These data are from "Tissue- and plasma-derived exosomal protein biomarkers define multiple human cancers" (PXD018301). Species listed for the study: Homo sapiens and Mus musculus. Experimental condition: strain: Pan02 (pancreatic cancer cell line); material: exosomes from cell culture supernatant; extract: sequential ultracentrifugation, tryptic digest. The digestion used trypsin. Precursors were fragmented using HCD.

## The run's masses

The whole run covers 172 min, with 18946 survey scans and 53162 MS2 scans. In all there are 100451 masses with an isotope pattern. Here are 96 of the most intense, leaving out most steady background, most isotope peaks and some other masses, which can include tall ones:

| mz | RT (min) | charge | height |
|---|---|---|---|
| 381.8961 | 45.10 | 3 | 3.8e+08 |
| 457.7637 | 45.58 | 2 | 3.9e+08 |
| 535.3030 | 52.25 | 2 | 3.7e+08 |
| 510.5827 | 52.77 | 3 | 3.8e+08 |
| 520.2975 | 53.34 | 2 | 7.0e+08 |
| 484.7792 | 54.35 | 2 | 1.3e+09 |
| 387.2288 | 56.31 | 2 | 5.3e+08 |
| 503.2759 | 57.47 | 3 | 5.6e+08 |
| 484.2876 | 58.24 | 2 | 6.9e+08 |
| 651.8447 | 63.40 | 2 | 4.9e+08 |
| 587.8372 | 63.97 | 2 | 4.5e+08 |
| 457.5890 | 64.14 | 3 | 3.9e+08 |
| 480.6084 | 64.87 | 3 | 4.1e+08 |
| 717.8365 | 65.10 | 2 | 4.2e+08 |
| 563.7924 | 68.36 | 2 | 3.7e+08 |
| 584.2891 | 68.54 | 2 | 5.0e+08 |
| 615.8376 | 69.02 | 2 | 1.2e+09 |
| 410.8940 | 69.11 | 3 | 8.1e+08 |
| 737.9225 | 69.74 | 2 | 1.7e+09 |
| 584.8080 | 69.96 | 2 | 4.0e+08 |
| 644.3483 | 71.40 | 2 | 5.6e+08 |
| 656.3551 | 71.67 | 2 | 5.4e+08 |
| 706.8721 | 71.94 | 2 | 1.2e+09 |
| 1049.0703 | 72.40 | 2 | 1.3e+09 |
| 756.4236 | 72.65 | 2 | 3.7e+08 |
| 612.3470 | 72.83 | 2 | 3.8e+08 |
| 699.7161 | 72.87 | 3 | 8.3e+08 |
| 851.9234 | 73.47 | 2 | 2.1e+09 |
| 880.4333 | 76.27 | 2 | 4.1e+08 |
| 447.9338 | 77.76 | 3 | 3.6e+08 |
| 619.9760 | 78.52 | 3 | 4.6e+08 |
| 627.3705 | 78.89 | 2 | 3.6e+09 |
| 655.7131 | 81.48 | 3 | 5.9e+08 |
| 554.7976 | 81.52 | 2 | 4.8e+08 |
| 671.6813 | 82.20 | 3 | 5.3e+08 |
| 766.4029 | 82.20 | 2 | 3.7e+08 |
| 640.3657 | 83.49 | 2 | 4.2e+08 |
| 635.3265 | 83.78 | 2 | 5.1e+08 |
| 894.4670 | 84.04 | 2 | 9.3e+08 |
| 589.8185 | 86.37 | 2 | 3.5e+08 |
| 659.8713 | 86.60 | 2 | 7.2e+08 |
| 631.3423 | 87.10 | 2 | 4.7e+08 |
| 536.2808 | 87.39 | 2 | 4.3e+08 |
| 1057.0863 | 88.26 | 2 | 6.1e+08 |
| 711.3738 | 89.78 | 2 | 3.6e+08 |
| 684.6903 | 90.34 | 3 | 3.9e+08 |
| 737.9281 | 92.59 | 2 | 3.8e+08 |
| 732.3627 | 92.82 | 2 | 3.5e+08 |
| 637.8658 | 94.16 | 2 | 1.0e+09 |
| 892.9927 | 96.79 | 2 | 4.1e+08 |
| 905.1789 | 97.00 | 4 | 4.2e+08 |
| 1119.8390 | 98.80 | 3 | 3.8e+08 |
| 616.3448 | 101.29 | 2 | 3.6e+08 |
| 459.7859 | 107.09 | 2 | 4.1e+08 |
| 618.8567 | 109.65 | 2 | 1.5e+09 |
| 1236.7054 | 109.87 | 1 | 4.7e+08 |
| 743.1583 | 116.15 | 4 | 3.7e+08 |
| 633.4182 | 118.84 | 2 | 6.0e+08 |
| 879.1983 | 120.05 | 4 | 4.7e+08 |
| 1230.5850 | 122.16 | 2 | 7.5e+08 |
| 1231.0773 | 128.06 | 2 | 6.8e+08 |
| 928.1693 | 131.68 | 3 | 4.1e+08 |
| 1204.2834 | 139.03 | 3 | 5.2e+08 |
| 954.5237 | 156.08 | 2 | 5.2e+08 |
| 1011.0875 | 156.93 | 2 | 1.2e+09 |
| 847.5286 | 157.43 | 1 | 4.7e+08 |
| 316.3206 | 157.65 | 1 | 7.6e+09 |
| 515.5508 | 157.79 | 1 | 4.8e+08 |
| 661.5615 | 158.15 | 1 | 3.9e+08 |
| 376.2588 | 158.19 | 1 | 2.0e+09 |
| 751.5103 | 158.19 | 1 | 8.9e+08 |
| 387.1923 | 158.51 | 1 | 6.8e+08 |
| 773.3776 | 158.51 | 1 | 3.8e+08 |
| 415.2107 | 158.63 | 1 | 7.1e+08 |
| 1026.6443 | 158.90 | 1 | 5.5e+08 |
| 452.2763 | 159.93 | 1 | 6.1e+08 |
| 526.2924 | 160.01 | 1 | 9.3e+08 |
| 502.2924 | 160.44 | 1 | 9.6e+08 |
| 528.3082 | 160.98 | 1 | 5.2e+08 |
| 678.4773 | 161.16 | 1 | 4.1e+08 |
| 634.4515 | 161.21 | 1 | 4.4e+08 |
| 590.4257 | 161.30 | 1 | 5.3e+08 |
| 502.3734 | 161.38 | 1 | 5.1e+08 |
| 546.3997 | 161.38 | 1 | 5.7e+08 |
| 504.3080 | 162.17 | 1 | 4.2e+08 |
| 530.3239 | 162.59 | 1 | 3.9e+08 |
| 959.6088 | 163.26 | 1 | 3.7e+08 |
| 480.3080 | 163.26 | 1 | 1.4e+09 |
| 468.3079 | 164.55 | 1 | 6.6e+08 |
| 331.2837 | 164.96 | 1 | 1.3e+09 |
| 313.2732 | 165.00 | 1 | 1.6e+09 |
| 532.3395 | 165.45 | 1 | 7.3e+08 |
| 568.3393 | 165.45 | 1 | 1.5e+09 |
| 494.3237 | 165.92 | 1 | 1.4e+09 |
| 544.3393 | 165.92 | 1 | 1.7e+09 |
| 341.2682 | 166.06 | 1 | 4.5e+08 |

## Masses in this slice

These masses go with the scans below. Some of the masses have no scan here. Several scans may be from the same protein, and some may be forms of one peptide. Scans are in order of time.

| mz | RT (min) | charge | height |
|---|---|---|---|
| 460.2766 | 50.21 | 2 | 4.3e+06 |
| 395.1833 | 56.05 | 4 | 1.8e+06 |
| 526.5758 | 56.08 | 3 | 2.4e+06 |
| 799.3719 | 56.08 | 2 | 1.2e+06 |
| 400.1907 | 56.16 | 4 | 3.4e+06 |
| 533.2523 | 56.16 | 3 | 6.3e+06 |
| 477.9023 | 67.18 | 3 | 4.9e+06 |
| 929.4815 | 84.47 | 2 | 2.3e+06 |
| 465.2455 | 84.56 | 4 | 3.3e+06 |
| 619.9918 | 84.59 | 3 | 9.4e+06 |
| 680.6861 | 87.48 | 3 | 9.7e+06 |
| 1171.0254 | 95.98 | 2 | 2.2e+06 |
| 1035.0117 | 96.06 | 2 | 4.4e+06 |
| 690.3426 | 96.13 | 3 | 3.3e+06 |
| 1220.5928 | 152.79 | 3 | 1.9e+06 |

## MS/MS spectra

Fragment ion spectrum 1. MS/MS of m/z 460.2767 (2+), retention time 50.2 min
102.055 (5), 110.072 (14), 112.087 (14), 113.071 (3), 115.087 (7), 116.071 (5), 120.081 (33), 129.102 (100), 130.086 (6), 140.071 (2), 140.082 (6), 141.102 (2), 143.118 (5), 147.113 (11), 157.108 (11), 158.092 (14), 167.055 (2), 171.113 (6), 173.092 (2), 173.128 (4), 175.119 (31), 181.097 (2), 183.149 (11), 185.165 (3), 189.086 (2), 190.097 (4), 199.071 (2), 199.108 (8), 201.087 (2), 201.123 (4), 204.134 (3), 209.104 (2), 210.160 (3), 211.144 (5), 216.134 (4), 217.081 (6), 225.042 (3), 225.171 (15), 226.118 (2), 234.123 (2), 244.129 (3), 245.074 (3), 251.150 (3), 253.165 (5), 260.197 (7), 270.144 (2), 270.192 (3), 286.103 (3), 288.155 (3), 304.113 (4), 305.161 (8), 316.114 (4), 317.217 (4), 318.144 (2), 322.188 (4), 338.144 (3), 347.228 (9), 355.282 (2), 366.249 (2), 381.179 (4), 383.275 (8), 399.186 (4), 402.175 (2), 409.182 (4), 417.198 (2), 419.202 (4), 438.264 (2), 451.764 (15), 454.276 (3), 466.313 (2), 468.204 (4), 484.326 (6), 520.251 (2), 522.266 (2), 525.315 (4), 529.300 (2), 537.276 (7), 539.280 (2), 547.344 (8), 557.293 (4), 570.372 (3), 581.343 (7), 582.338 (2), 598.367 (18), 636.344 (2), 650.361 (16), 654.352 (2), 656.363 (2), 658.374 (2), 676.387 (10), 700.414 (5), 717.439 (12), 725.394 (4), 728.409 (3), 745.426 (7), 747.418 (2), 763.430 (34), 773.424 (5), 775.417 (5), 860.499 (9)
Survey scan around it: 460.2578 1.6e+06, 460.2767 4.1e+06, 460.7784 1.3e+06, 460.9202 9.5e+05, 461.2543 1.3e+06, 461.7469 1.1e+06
Candidate: RLLTNFR - 98%
From: DNA dC->dU-editing enzyme APOBEC-3 (Apobec3, Q99J72)
What each peak is:
y1+ 175.119
y2+ 322.188
y4+ 537.276
y5+ 650.361
b2+ 270.192
b3+ 383.275
b4+ 484.326
b5+ 598.367
b6+ 745.426
y1-H2O+ 157.108
y1-NH3+ 158.092
y2-NH3+ 305.161
y3-NH3+ 419.202
y4-NH3+ 520.251
b2-NH3+ 253.165
b3-NH3+ 366.249
b4-H2O+ 466.313
b5-NH3+ 581.343
b6-NH3+ 728.409
a3+ 355.282
a5+ 570.372
a6+ 717.439
parent-NH3++ 451.764
imm. R-NH3 112.087
imm. F 120.081
Probable second peptide in the scan: KLDEAVAEAHLGK (3+, m/z 460.92): y1+ 147.113, y2+ 204.134, y3+ 317.217, y4+ 454.276, y5+ 525.315, b5+ 557.293, y6+ 654.352, b6+ 656.363, y7+ 725.394

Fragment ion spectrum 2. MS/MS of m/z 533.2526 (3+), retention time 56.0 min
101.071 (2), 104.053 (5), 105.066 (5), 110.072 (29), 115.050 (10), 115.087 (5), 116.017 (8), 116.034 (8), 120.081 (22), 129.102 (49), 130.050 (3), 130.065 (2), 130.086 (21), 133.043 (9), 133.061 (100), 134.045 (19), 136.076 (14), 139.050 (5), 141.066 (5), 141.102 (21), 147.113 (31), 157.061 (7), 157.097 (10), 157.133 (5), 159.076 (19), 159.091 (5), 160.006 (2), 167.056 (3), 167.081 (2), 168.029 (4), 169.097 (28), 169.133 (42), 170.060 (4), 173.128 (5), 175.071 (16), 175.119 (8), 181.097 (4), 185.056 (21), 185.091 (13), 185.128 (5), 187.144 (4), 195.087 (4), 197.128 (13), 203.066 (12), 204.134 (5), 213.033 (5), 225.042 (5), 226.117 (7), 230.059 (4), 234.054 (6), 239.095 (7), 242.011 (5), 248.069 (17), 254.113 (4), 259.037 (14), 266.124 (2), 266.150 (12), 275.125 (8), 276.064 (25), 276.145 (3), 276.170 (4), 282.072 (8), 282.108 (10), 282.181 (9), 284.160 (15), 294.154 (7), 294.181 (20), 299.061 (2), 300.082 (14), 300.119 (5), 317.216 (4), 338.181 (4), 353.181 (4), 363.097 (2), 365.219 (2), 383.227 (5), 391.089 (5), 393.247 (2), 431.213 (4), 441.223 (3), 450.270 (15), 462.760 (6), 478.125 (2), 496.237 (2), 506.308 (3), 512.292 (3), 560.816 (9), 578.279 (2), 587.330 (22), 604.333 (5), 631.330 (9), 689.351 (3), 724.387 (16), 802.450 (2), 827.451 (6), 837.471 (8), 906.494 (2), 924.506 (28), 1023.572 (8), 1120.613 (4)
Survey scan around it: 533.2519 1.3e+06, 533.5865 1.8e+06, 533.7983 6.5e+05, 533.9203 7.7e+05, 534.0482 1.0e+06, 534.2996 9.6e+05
Candidate: DC[Carbamidomethyl]DSPVSLHHGVFK - 99%
From: DNA dC->dU-editing enzyme APOBEC-3 (Apobec3, Q99J72)
What each peak is:
y1+ 147.113
y2+ 294.181
y3+ 393.247
y3++ 197.128
y4+ 450.270
y5+ 587.330
y6+ 724.387
y7+ 837.471
y8+ 924.506
y8++ 462.760
y9+ 1023.572
y9++ 512.292
y10++ 560.816
y11++ 604.333
b2+ 276.064
b3+ 391.089
b4+ 478.125
y1-H2O+ 129.102
y1-NH3+ 130.086
y2-H2O+ 276.170
y8-H2O+ 906.494
a2+ 248.069
a3+ 363.097
int(SPV-H2O) 266.150
int(DSP-H2O) 282.108
int(SPV) 284.160
int(HGV) 294.154
int(DSP) 300.119
int(SLH) 338.181
int(HHGV) 431.213
int(HGVF) 441.223
imm. H 110.072
imm. F 120.081
imm. C(cam) 133.043

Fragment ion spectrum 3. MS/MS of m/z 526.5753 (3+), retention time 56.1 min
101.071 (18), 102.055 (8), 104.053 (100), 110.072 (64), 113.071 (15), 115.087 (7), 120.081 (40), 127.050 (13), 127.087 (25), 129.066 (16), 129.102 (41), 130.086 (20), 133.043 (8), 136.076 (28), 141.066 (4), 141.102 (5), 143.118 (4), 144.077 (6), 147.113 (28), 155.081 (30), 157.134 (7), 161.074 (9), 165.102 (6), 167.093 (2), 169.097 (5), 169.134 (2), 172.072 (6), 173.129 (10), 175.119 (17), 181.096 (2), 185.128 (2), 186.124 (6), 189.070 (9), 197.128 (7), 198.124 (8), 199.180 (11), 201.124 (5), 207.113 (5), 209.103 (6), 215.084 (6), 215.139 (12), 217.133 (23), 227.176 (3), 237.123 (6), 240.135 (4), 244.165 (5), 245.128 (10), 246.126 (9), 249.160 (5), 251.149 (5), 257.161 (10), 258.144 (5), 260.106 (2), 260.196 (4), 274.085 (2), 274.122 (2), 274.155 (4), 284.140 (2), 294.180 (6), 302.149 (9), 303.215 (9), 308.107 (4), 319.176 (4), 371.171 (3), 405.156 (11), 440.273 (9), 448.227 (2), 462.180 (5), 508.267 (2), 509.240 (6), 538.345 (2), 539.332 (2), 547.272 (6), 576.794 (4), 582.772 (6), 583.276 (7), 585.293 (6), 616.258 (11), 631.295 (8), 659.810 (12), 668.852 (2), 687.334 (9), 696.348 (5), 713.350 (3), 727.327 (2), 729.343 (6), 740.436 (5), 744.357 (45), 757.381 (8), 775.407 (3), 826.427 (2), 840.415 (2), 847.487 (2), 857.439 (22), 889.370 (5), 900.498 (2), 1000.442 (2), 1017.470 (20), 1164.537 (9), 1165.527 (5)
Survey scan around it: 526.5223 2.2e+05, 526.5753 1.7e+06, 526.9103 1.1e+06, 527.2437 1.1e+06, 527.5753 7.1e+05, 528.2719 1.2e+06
Candidate: AGMGPFC[Carbamidomethyl]LGC[Carbamidomethyl]SHRK - 99%
From: DNA dC->dU-editing enzyme APOBEC-3 (Apobec3, Q99J72)
What each peak is:
y1+ 147.113
y2+ 303.215
y3+ 440.273
y5+ 687.334
y6+ 744.357
y7+ 857.439
y8+ 1017.470
y8++ 509.240
y9+ 1164.537
y9++ 582.772
y10++ 631.295
y11++ 659.810
b2+ 129.066
b3+ 260.106
y1-H2O+ 129.102
y1-NH3+ 130.086
y6-NH3+ 727.327
y7-NH3+ 840.415
y8-NH3+ 1000.442
a2+ 101.071
int(GP-CO) 127.087
int(GP) 155.081
int(GM-CO) 161.074
int(GM) 189.070
int(PF-CO) 217.133
int(PF) 245.128
int(C[Carbamidomethyl]L-CO) 246.126
int(C[Carbamidomethyl]L) 274.122
int(GPF) 302.149
int(FC[Carbamidomethyl]) 308.107
int(PFC[Carbamidomethyl]) 405.156
int(GPFC[Carbamidomethyl]) 462.180
imm. M 104.053
imm. H 110.072
imm. F 120.081
imm. C(cam) 133.043
y9++ 13C 583.276

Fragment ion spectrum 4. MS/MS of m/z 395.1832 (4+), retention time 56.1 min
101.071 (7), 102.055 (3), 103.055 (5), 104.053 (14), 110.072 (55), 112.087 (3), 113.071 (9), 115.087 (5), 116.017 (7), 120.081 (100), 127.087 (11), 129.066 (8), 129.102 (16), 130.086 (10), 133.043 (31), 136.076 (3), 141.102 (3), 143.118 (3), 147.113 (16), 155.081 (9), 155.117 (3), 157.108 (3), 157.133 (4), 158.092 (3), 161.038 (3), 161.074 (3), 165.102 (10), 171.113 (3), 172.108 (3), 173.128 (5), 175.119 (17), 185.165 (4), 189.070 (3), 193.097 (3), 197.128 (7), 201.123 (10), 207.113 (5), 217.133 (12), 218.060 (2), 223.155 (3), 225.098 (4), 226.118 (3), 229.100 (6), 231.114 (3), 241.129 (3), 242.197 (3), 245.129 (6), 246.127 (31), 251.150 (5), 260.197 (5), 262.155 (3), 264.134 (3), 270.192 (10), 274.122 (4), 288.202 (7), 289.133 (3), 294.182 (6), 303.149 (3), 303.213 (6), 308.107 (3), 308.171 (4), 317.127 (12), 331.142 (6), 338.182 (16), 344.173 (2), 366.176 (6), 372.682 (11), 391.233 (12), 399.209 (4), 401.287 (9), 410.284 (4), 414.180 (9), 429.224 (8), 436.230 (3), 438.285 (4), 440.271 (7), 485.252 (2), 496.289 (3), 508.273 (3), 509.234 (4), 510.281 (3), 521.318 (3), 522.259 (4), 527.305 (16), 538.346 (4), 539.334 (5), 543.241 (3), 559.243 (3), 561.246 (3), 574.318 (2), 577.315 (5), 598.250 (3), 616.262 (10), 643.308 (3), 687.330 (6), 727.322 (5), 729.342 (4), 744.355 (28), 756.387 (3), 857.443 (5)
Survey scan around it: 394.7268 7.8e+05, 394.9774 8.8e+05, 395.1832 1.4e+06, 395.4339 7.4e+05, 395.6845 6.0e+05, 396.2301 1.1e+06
Same neutral mass as scan 3, in a different charge state and at about the same time. Recurring here: scan 3's b2+, y1+, y2+, y3+, y5+, y6+, y7+ and y8++.
Candidate: AGMGPFC[Carbamidomethyl]LGC[Carbamidomethyl]SHRK - 99%
From: DNA dC->dU-editing enzyme APOBEC-3 (Apobec3, Q99J72)
What each peak is:
y1+ 147.113
y2+ 303.213
y3+ 440.271
y4+ 527.305
y5+ 687.330
y5++ 344.173
y6+ 744.355
y6++ 372.682
y7+ 857.443
y7++ 429.224
y8++ 509.234
b2+ 129.066
b4+ 317.127
b5+ 414.180
b6+ 561.246
y1-H2O+ 129.102
y1-NH3+ 130.086
y4-NH3+ 510.281
y6-NH3+ 727.322
b6-H2O+ 543.241
a2+ 101.071
a4+ 289.133
int(GP-CO) 127.087
int(LG-CO) 143.118
int(GP) 155.081
int(GM-CO) 161.074
int(LG) 171.113
int(GM) 189.070
int(PF-CO) 217.133
int(GC[Carbamidomethyl]) 218.060
int(SH) 225.098
int(PF) 245.129
int(C[Carbamidomethyl]L-CO) 246.127
int(C[Carbamidomethyl]L) 274.122
int(FC[Carbamidomethyl]) 308.107
int(C[Carbamidomethyl]LG) 331.142
imm. M 104.053
imm. H 110.072
imm. R-NH3 112.087
imm. F 120.081
imm. C(cam) 133.043

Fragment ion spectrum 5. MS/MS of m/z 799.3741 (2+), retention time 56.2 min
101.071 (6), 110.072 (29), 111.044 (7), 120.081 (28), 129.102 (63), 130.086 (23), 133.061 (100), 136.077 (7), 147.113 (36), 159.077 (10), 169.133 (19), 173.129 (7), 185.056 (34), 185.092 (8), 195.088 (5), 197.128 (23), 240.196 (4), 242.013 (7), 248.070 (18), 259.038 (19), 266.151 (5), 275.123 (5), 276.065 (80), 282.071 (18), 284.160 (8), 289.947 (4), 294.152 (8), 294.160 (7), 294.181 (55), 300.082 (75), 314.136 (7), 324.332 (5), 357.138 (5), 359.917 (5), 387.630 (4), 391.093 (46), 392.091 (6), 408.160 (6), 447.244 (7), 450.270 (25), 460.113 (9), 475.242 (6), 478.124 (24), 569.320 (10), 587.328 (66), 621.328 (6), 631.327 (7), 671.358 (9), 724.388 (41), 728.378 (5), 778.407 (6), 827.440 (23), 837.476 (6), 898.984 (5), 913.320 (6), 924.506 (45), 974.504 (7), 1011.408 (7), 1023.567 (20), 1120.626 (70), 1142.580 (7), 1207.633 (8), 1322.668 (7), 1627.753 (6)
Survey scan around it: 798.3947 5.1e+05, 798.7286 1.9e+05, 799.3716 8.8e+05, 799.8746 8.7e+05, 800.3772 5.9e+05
Same neutral mass as scan 2, at another charge and at about the same time. Recurring here: scan 2's y1+, y2+, y4+, y5+, y6+, y7+, y8+ and y9+.
Candidate: DC[Carbamidomethyl]DSPVSLHHGVFK - 99%
From: DNA dC->dU-editing enzyme APOBEC-3 (Apobec3, Q99J72)
What each peak is:
y1+ 147.113
y2+ 294.181
y4+ 450.270
y5+ 587.328
y6+ 724.388
y7+ 837.476
y8+ 924.506
y9+ 1023.567
y10+ 1120.626
y12+ 1322.668
b2+ 276.065
b3+ 391.093
b4+ 478.124
b9+ 1011.408
y1-H2O+ 129.102
y1-NH3+ 130.086
b4-H2O+ 460.113
a2+ 248.070
int(PV-CO) 169.133
int(SP) 185.092
int(HG) 195.088
int(PV) 197.128
int(SPV-H2O) 266.151
int(HH) 275.123
int(SPV) 284.160
int(SLHH) 475.242
int(PVSLHH) 671.358
imm. H 110.072
imm. F 120.081

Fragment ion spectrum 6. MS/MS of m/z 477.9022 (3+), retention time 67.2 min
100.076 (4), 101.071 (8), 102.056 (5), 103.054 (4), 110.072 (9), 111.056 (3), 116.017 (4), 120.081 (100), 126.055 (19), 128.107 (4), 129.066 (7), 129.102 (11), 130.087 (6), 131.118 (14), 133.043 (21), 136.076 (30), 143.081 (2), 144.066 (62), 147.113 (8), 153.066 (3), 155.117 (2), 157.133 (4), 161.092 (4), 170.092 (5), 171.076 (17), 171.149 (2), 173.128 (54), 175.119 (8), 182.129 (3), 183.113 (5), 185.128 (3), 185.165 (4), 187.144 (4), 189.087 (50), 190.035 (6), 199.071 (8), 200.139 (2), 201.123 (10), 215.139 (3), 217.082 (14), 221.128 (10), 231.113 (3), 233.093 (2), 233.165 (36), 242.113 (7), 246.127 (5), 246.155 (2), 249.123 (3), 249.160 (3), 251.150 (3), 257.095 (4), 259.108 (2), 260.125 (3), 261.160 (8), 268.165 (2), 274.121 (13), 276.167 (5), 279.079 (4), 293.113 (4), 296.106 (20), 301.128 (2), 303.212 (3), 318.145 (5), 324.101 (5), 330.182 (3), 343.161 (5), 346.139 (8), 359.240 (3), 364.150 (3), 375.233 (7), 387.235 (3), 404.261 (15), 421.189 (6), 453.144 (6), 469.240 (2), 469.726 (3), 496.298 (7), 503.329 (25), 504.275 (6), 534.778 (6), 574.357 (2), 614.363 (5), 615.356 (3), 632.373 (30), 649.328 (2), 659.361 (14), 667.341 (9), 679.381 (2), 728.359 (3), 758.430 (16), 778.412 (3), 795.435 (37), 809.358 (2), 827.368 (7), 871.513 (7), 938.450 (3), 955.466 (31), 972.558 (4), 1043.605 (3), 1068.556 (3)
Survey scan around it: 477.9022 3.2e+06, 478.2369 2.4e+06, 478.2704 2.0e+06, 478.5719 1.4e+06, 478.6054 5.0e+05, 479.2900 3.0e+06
Candidate: DTFLC[Carbamidomethyl]YEVTRK - 99%
From: DNA dC->dU-editing enzyme APOBEC-3 (Apobec3, Q99J72)
What each peak is:
y1+ 147.113
y2+ 303.212
y3+ 404.261
y4+ 503.329
y5+ 632.373
y6+ 795.435
y7+ 955.466
y8+ 1068.556
y8++ 534.778
b2+ 217.082
b3+ 364.150
y1-H2O+ 129.102
y1-NH3+ 130.087
y3-NH3+ 387.235
y5-H2O+ 614.363
y6-NH3+ 778.412
y7-NH3++ 469.726
b2-H2O+ 199.071
b3-H2O+ 346.139
a2+ 189.087
int(VT-CO) 173.128
int(VT-H2O) 183.113
int(VT) 201.123
int(TF-CO) 221.128
int(TF-H2O) 231.113
int(FL-CO) 233.165
int(LC[Carbamidomethyl]-CO) 246.127
int(TF) 249.123
int(FL) 261.160
int(LC[Carbamidomethyl]) 274.121
int(YE) 293.113
int(C[Carbamidomethyl]Y-CO) 296.106
int(C[Carbamidomethyl]Y) 324.101
int(FLC[Carbamidomethyl]) 421.189
int(C[Carbamidomethyl]YE) 453.144
imm. E 102.056
imm. F 120.081
imm. C(cam) 133.043
imm. Y 136.076

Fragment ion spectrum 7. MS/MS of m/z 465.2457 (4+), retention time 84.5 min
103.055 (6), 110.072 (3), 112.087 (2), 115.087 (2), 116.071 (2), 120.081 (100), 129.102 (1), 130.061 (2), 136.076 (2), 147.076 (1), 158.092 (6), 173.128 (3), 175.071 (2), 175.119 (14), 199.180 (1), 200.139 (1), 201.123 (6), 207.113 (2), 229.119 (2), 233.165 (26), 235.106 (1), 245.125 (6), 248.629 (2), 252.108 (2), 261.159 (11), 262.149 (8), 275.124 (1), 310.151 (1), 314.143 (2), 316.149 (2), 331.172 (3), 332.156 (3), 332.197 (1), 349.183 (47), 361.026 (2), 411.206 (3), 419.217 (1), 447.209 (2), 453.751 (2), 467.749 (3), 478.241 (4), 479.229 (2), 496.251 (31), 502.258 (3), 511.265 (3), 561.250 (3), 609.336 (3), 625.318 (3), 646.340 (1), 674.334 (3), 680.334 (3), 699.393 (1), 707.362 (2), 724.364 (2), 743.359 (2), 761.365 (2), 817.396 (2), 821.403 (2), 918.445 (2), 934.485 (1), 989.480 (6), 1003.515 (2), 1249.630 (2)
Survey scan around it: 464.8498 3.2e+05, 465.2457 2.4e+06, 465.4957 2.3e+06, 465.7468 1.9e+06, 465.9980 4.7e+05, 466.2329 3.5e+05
Candidate: FLATHHNLSLDIFSSR - 99%
From: DNA dC->dU-editing enzyme APOBEC-3 (Apobec3, Q99J72)
What each peak is:
y1+ 175.119
y2+ 262.149
y3+ 349.183
y4+ 496.251
y4++ 248.629
y5+ 609.336
y6+ 724.364
b2+ 261.159
b3+ 332.197
b6+ 707.362
b7+ 821.403
b7++ 411.206
b8+ 934.485
b8++ 467.749
b9++ 511.265
b11+ 1249.630
b11++ 625.318
y1-NH3+ 158.092
y2-NH3+ 245.125
y3-H2O+ 331.172
y3-NH3+ 332.156
y4-H2O+ 478.241
y4-NH3+ 479.229
b9-H2O+ 1003.515
b9-H2O++ 502.258
a2+ 233.165
int(SS-CO) 147.076
int(LS-CO) 173.128
int(SS) 175.071
int(LS) 201.123
int(FS-CO) 207.113
int(LD) 229.119
int(FS) 235.106
int(HN) 252.108
int(HH) 275.124
int(ATH) 310.151
int(SLD) 316.149
int(ATHH) 447.209
imm. H 110.072
imm. R-NH3 112.087
imm. F 120.081

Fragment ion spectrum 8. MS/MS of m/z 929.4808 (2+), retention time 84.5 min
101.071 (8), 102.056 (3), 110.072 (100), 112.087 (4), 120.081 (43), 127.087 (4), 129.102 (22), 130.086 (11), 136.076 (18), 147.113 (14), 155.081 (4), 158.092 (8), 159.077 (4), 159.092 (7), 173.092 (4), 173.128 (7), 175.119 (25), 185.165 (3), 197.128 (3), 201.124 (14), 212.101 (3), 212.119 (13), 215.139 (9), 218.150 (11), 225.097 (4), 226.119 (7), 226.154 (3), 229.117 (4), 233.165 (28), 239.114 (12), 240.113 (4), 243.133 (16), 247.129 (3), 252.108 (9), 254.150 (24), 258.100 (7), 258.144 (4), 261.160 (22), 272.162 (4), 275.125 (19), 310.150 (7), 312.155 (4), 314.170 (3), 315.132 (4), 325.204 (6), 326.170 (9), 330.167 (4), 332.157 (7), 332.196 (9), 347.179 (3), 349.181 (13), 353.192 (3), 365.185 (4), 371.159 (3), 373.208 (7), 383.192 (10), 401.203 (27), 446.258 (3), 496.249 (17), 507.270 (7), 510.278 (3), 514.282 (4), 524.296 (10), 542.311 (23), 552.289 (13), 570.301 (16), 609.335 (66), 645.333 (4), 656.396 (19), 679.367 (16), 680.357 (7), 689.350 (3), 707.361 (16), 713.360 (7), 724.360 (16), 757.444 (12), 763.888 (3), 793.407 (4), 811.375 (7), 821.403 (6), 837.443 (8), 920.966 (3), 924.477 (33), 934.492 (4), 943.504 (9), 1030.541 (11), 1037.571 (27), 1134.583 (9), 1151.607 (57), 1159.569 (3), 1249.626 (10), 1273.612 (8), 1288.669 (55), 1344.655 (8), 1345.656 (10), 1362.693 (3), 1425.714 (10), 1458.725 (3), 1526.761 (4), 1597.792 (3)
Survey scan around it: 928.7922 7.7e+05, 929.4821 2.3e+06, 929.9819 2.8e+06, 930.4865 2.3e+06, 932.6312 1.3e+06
Same neutral mass as scan 7, at another charge and at about the same time. Recurring here: scan 7's b7+, b8+, b11+, y1+, y3+, y4+, y5+ and y6+.
Candidate: FLATHHNLSLDIFSSR - 99%
From: DNA dC->dU-editing enzyme APOBEC-3 (Apobec3, Q99J72)
What each peak is:
y1+ 175.119
y3+ 349.181
y4+ 496.249
y5+ 609.335
y6+ 724.360
y7+ 837.443
y8+ 924.477
y9+ 1037.571
y10+ 1151.607
y11+ 1288.669
y12+ 1425.714
y12++ 713.360
y13+ 1526.761
y13++ 763.888
y14+ 1597.792
b2+ 261.160
b3+ 332.196
b5+ 570.301
b6+ 707.361
b7+ 821.403
b8+ 934.492
b11+ 1249.626
b12+ 1362.693
y1-NH3+ 158.092
y3-NH3+ 332.157
y9-H2O++ 510.278
y10-NH3+ 1134.583
b5-H2O+ 552.289
b6-H2O+ 689.350
a2+ 233.165
a5+ 542.311
a6+ 679.367
a7+ 793.407
parent-NH3++ 920.966
int(AT-H2O) 155.081
int(AT) 173.092
int(LS-CO) 173.128
int(LS) 201.124
int(LD) 229.117
int(TH) 239.114
int(HH-CO) 247.129
int(HN) 252.108
int(HH) 275.125
int(ATH) 310.150
imm. H 110.072
imm. R-NH3 112.087
imm. F 120.081

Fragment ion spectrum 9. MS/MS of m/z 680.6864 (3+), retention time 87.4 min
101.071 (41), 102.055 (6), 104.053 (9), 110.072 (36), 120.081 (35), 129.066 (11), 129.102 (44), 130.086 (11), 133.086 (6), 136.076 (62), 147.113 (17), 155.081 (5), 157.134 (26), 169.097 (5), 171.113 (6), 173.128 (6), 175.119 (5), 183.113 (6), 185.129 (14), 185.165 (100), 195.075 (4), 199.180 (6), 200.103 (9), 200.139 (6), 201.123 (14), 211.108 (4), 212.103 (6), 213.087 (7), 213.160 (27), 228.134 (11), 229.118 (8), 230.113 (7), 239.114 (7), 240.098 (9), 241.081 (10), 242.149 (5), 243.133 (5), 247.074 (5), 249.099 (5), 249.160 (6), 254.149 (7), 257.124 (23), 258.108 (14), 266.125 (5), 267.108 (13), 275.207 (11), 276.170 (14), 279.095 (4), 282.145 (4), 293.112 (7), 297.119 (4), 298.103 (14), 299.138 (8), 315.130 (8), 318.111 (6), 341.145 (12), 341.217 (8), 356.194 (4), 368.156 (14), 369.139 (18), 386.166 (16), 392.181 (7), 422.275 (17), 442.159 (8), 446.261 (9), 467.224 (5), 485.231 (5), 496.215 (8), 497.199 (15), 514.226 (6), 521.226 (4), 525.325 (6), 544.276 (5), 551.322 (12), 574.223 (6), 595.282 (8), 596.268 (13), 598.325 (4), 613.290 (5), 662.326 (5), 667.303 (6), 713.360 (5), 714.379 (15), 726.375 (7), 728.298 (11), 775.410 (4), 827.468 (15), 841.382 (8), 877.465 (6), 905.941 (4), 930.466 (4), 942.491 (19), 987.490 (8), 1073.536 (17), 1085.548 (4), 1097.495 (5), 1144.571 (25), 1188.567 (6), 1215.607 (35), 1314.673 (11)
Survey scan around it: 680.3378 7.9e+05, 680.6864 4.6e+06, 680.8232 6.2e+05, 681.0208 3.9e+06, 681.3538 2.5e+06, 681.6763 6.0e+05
Candidate: LVQEGAQVAAMDLYEFKK - 99%
From: DNA dC->dU-editing enzyme APOBEC-3 (Apobec3, Q99J72)
What each peak is:
y1+ 147.113
y2+ 275.207
y3+ 422.275
y4+ 551.322
y5+ 714.379
y6+ 827.468
y7+ 942.491
y8+ 1073.536
y9+ 1144.571
y10+ 1215.607
y11+ 1314.673
b2+ 213.160
b3+ 341.217
b6+ 598.325
b7+ 726.375
y1-H2O+ 129.102
y1-NH3+ 130.086
y12-NH3++ 713.360
y16-NH3++ 905.941
a2+ 185.165
int(EGA-H2O) 240.098
int(VAA) 242.149
int(GAQ) 257.124
int(EGA) 258.108
int(QEG-H2O) 297.119
int(QEG) 315.130
int(AMD) 318.111
int(GAQV) 356.194
int(QEGA) 386.166
int(DLY) 392.181
int(DLYE) 521.226
imm. Q 101.071
imm. E 102.055
imm. M 104.053
imm. F 120.081
imm. Y 136.076

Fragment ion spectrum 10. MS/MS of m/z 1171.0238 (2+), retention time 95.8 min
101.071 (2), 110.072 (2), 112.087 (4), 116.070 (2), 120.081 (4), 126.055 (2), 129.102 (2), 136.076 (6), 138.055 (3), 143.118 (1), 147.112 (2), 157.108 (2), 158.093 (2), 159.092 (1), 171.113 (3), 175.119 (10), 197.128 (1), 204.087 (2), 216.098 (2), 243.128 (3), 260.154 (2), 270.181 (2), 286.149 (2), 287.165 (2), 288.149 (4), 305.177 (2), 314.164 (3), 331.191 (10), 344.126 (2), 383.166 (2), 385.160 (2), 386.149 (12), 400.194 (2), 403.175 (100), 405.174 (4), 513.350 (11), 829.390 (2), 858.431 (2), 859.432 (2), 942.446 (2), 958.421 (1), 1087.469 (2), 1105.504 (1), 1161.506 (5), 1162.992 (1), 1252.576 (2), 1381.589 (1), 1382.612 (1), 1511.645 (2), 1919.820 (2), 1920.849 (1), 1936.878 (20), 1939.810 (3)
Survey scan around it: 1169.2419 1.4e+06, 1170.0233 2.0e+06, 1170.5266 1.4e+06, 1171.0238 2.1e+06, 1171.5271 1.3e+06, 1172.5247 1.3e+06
Candidate: RMDPLSEEEFYSQFYNQR via the M+2 peak - 90%
From: DNA dC->dU-editing enzyme APOBEC-3 (Apobec3, Q99J72)
What each peak is:
y1+ 175.119
y7+ 942.446
y8+ 1105.504
y9+ 1252.576
y15+ 1936.878
b2+ 288.149
b3+ 403.175
b7+ 829.390
b8+ 958.421
b9+ 1087.469
y1-H2O+ 157.108
y1-NH3+ 158.093
y2-NH3+ 286.149
y3-NH3+ 400.194
y15-NH3+ 1919.820
b3-H2O+ 385.160
b3-NH3+ 386.149
a2+ 260.154
parent-NH3++ 1161.506
int(SQ) 216.098
int(MDP) 344.126
imm. Q 101.071
imm. R-NH3 112.087
imm. F 120.081
imm. Y 136.076

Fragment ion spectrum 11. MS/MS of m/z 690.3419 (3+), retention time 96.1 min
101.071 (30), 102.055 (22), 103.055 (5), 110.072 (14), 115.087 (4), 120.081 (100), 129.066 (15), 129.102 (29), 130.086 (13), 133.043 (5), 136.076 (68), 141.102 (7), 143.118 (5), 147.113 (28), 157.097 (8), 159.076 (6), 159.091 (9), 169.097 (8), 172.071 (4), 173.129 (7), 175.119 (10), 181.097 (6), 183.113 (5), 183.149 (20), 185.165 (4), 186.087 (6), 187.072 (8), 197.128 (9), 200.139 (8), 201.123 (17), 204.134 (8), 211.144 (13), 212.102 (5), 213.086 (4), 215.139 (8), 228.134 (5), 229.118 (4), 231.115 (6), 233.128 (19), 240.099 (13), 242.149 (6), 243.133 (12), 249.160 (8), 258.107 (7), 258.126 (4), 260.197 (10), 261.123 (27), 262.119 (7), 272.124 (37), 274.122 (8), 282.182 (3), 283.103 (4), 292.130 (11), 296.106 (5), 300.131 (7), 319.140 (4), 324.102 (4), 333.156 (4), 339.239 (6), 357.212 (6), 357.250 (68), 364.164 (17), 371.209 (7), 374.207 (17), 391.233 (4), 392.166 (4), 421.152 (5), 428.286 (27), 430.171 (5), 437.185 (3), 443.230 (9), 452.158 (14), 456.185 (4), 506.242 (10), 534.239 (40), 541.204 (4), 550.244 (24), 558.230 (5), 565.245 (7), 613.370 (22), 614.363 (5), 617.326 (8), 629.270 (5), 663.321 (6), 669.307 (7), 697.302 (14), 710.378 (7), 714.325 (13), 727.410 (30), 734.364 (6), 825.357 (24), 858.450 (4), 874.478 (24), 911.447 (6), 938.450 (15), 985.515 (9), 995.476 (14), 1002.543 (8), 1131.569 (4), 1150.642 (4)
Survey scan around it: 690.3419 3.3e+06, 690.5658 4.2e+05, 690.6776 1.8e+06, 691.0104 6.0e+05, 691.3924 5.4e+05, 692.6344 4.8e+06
Candidate: PYLC[Carbamidomethyl]YQLEQFNGQAPLK - 99%
From: DNA dC->dU-editing enzyme APOBEC-3 (Apobec3, Q99J72)
What each peak is:
y1+ 147.113
y2+ 260.197
y3+ 357.250
y4+ 428.286
y6+ 613.370
y7+ 727.410
y8+ 874.478
y9+ 1002.543
y10+ 1131.569
b2+ 261.123
b3+ 374.207
b4+ 534.239
b5+ 697.302
b6+ 825.357
b7+ 938.450
y1-H2O+ 129.102
y1-NH3+ 130.086
y3-H2O+ 339.239
y7-NH3+ 710.378
y9-NH3+ 985.515
a2+ 233.128
a4+ 506.242
a5+ 669.307
int(AP-CO) 141.102
int(AP) 169.097
int(NG) 172.071
int(PL-CO) 183.149
int(GQ) 186.087
int(PL) 211.144
int(LE-CO) 215.139
int(EQ-H2O) 240.099
int(QL) 242.149
int(LE) 243.133
int(EQ) 258.107
int(FN) 262.119
int(LC[Carbamidomethyl]) 274.122
int(APL) 282.182
int(YQ) 292.130
int(C[Carbamidomethyl]Y-CO) 296.106
int(NGQ) 300.131
int(FNG) 319.140
int(C[Carbamidomethyl]Y) 324.102
int(YLC[Carbamidomethyl]) 437.185
int(C[Carbamidomethyl]YQ) 452.158
int(LC[Carbamidomethyl]YQ) 565.245
imm. Q 101.071
imm. E 102.055
imm. F 120.081
imm. C(cam) 133.043
imm. Y 136.076

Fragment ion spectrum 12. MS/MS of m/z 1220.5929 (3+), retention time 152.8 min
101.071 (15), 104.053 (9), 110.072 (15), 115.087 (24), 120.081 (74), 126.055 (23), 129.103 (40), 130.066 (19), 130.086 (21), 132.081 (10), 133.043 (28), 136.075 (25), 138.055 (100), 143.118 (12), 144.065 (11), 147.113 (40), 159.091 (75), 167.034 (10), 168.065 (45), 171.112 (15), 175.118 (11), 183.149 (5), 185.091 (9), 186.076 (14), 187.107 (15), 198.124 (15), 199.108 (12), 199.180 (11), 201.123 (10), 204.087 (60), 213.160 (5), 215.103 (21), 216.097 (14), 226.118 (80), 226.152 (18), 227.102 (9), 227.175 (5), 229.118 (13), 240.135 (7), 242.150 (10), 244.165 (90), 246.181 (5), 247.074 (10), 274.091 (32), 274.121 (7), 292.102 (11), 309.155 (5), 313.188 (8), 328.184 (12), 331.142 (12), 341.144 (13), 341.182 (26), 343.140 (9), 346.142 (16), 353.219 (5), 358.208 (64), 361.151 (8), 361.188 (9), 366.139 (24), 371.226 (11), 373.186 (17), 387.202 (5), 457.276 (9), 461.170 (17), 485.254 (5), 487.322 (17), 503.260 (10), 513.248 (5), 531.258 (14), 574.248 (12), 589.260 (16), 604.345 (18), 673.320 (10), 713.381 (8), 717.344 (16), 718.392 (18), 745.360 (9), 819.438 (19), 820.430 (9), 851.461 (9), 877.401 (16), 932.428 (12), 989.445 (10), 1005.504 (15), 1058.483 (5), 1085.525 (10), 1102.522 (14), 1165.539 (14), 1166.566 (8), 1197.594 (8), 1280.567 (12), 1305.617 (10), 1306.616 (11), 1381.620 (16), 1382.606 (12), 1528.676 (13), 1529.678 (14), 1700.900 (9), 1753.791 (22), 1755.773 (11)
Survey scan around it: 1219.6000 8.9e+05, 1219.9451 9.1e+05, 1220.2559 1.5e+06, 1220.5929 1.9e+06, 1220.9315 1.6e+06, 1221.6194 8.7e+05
Candidate: GLC[Carbamidomethyl]SLWQSGILVDVM[Oxidation]DLPQFTDC[Carbamidomethyl]WTNFVNPK via the M+3 peak - 90%
From: DNA dC->dU-editing enzyme APOBEC-3 (Apobec3, Q99J72)
What each peak is:
y1+ 147.113
y2+ 244.165
y3+ 358.208
y4+ 457.276
y5+ 604.345
y6+ 718.392
y7+ 819.438
y8+ 1005.504
y8++ 503.260
y9+ 1165.539
y10+ 1280.567
y11+ 1381.620
y12+ 1528.676
y14+ 1753.791
y14++ 877.401
b2+ 171.112
b3+ 331.142
b5+ 531.258
b6+ 717.344
b8+ 932.428
b9+ 989.445
b10+ 1102.522
y1-H2O+ 129.103
y1-NH3+ 130.086
y3-NH3+ 341.182
b5-H2O+ 513.248
b11-H2O+ 1197.594
a2+ 143.118
int(LVD) 328.184
int(LC[Carbamidomethyl]S-H2O) 343.140
int(LC[Carbamidomethyl]S) 361.151
int(NFV) 361.188
int(SGIL) 371.226
int(PQF) 373.186
int(SLW) 387.202
int(PQFTD) 589.260
imm. Q 101.071
imm. M 104.053
imm. F 120.081
imm. C(cam) 133.043
imm. W 159.091
y12+ 13C 1529.678

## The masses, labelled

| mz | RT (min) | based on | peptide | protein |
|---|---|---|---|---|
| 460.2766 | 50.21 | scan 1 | RLLTNFR | Apobec3 |
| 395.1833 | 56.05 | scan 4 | AGMGPFC[Carbamidomethyl]LGC[Carbamidomethyl]SHRK | Apobec3 |
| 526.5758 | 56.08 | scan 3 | AGMGPFC[Carbamidomethyl]LGC[Carbamidomethyl]SHRK | Apobec3 |
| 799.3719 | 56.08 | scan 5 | DC[Carbamidomethyl]DSPVSLHHGVFK | Apobec3 |
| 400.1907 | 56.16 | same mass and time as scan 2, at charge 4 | DC[Carbamidomethyl]DSPVSLHHGVFK | Apobec3 |
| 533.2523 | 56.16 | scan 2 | DC[Carbamidomethyl]DSPVSLHHGVFK | Apobec3 |
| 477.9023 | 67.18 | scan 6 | DTFLC[Carbamidomethyl]YEVTRK | Apobec3 |
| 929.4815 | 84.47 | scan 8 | FLATHHNLSLDIFSSR | Apobec3 |
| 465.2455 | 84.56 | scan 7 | FLATHHNLSLDIFSSR | Apobec3 |
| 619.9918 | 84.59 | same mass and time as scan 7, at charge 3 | FLATHHNLSLDIFSSR | Apobec3 |
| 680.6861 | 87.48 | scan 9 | LVQEGAQVAAMDLYEFKK | Apobec3 |
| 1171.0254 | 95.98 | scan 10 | RMDPLSEEEFYSQFYNQR via the M+2 peak | Apobec3 |
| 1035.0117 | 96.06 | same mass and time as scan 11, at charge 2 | PYLC[Carbamidomethyl]YQLEQFNGQAPLK | Apobec3 |
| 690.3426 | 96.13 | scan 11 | PYLC[Carbamidomethyl]YQLEQFNGQAPLK | Apobec3 |
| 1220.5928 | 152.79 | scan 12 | GLC[Carbamidomethyl]SLWQSGILVDVM[Oxidation]DLPQFTDC[Carbamidomethyl]WTNFVNPK via the M+3 peak | Apobec3 |

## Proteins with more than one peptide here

- Scans 1, 2, 3, 4, 5, 6, 7, 8, 9, 10, 11 and 12: 9 peptides of DNA dC->dU-editing enzyme APOBEC-3 (Apobec3, Q99J72). These scans cover residues 10-23, 52-76, 126-141, 157-174, 192-198, 243-260, 272-288 and 364-394 of its 440 residues.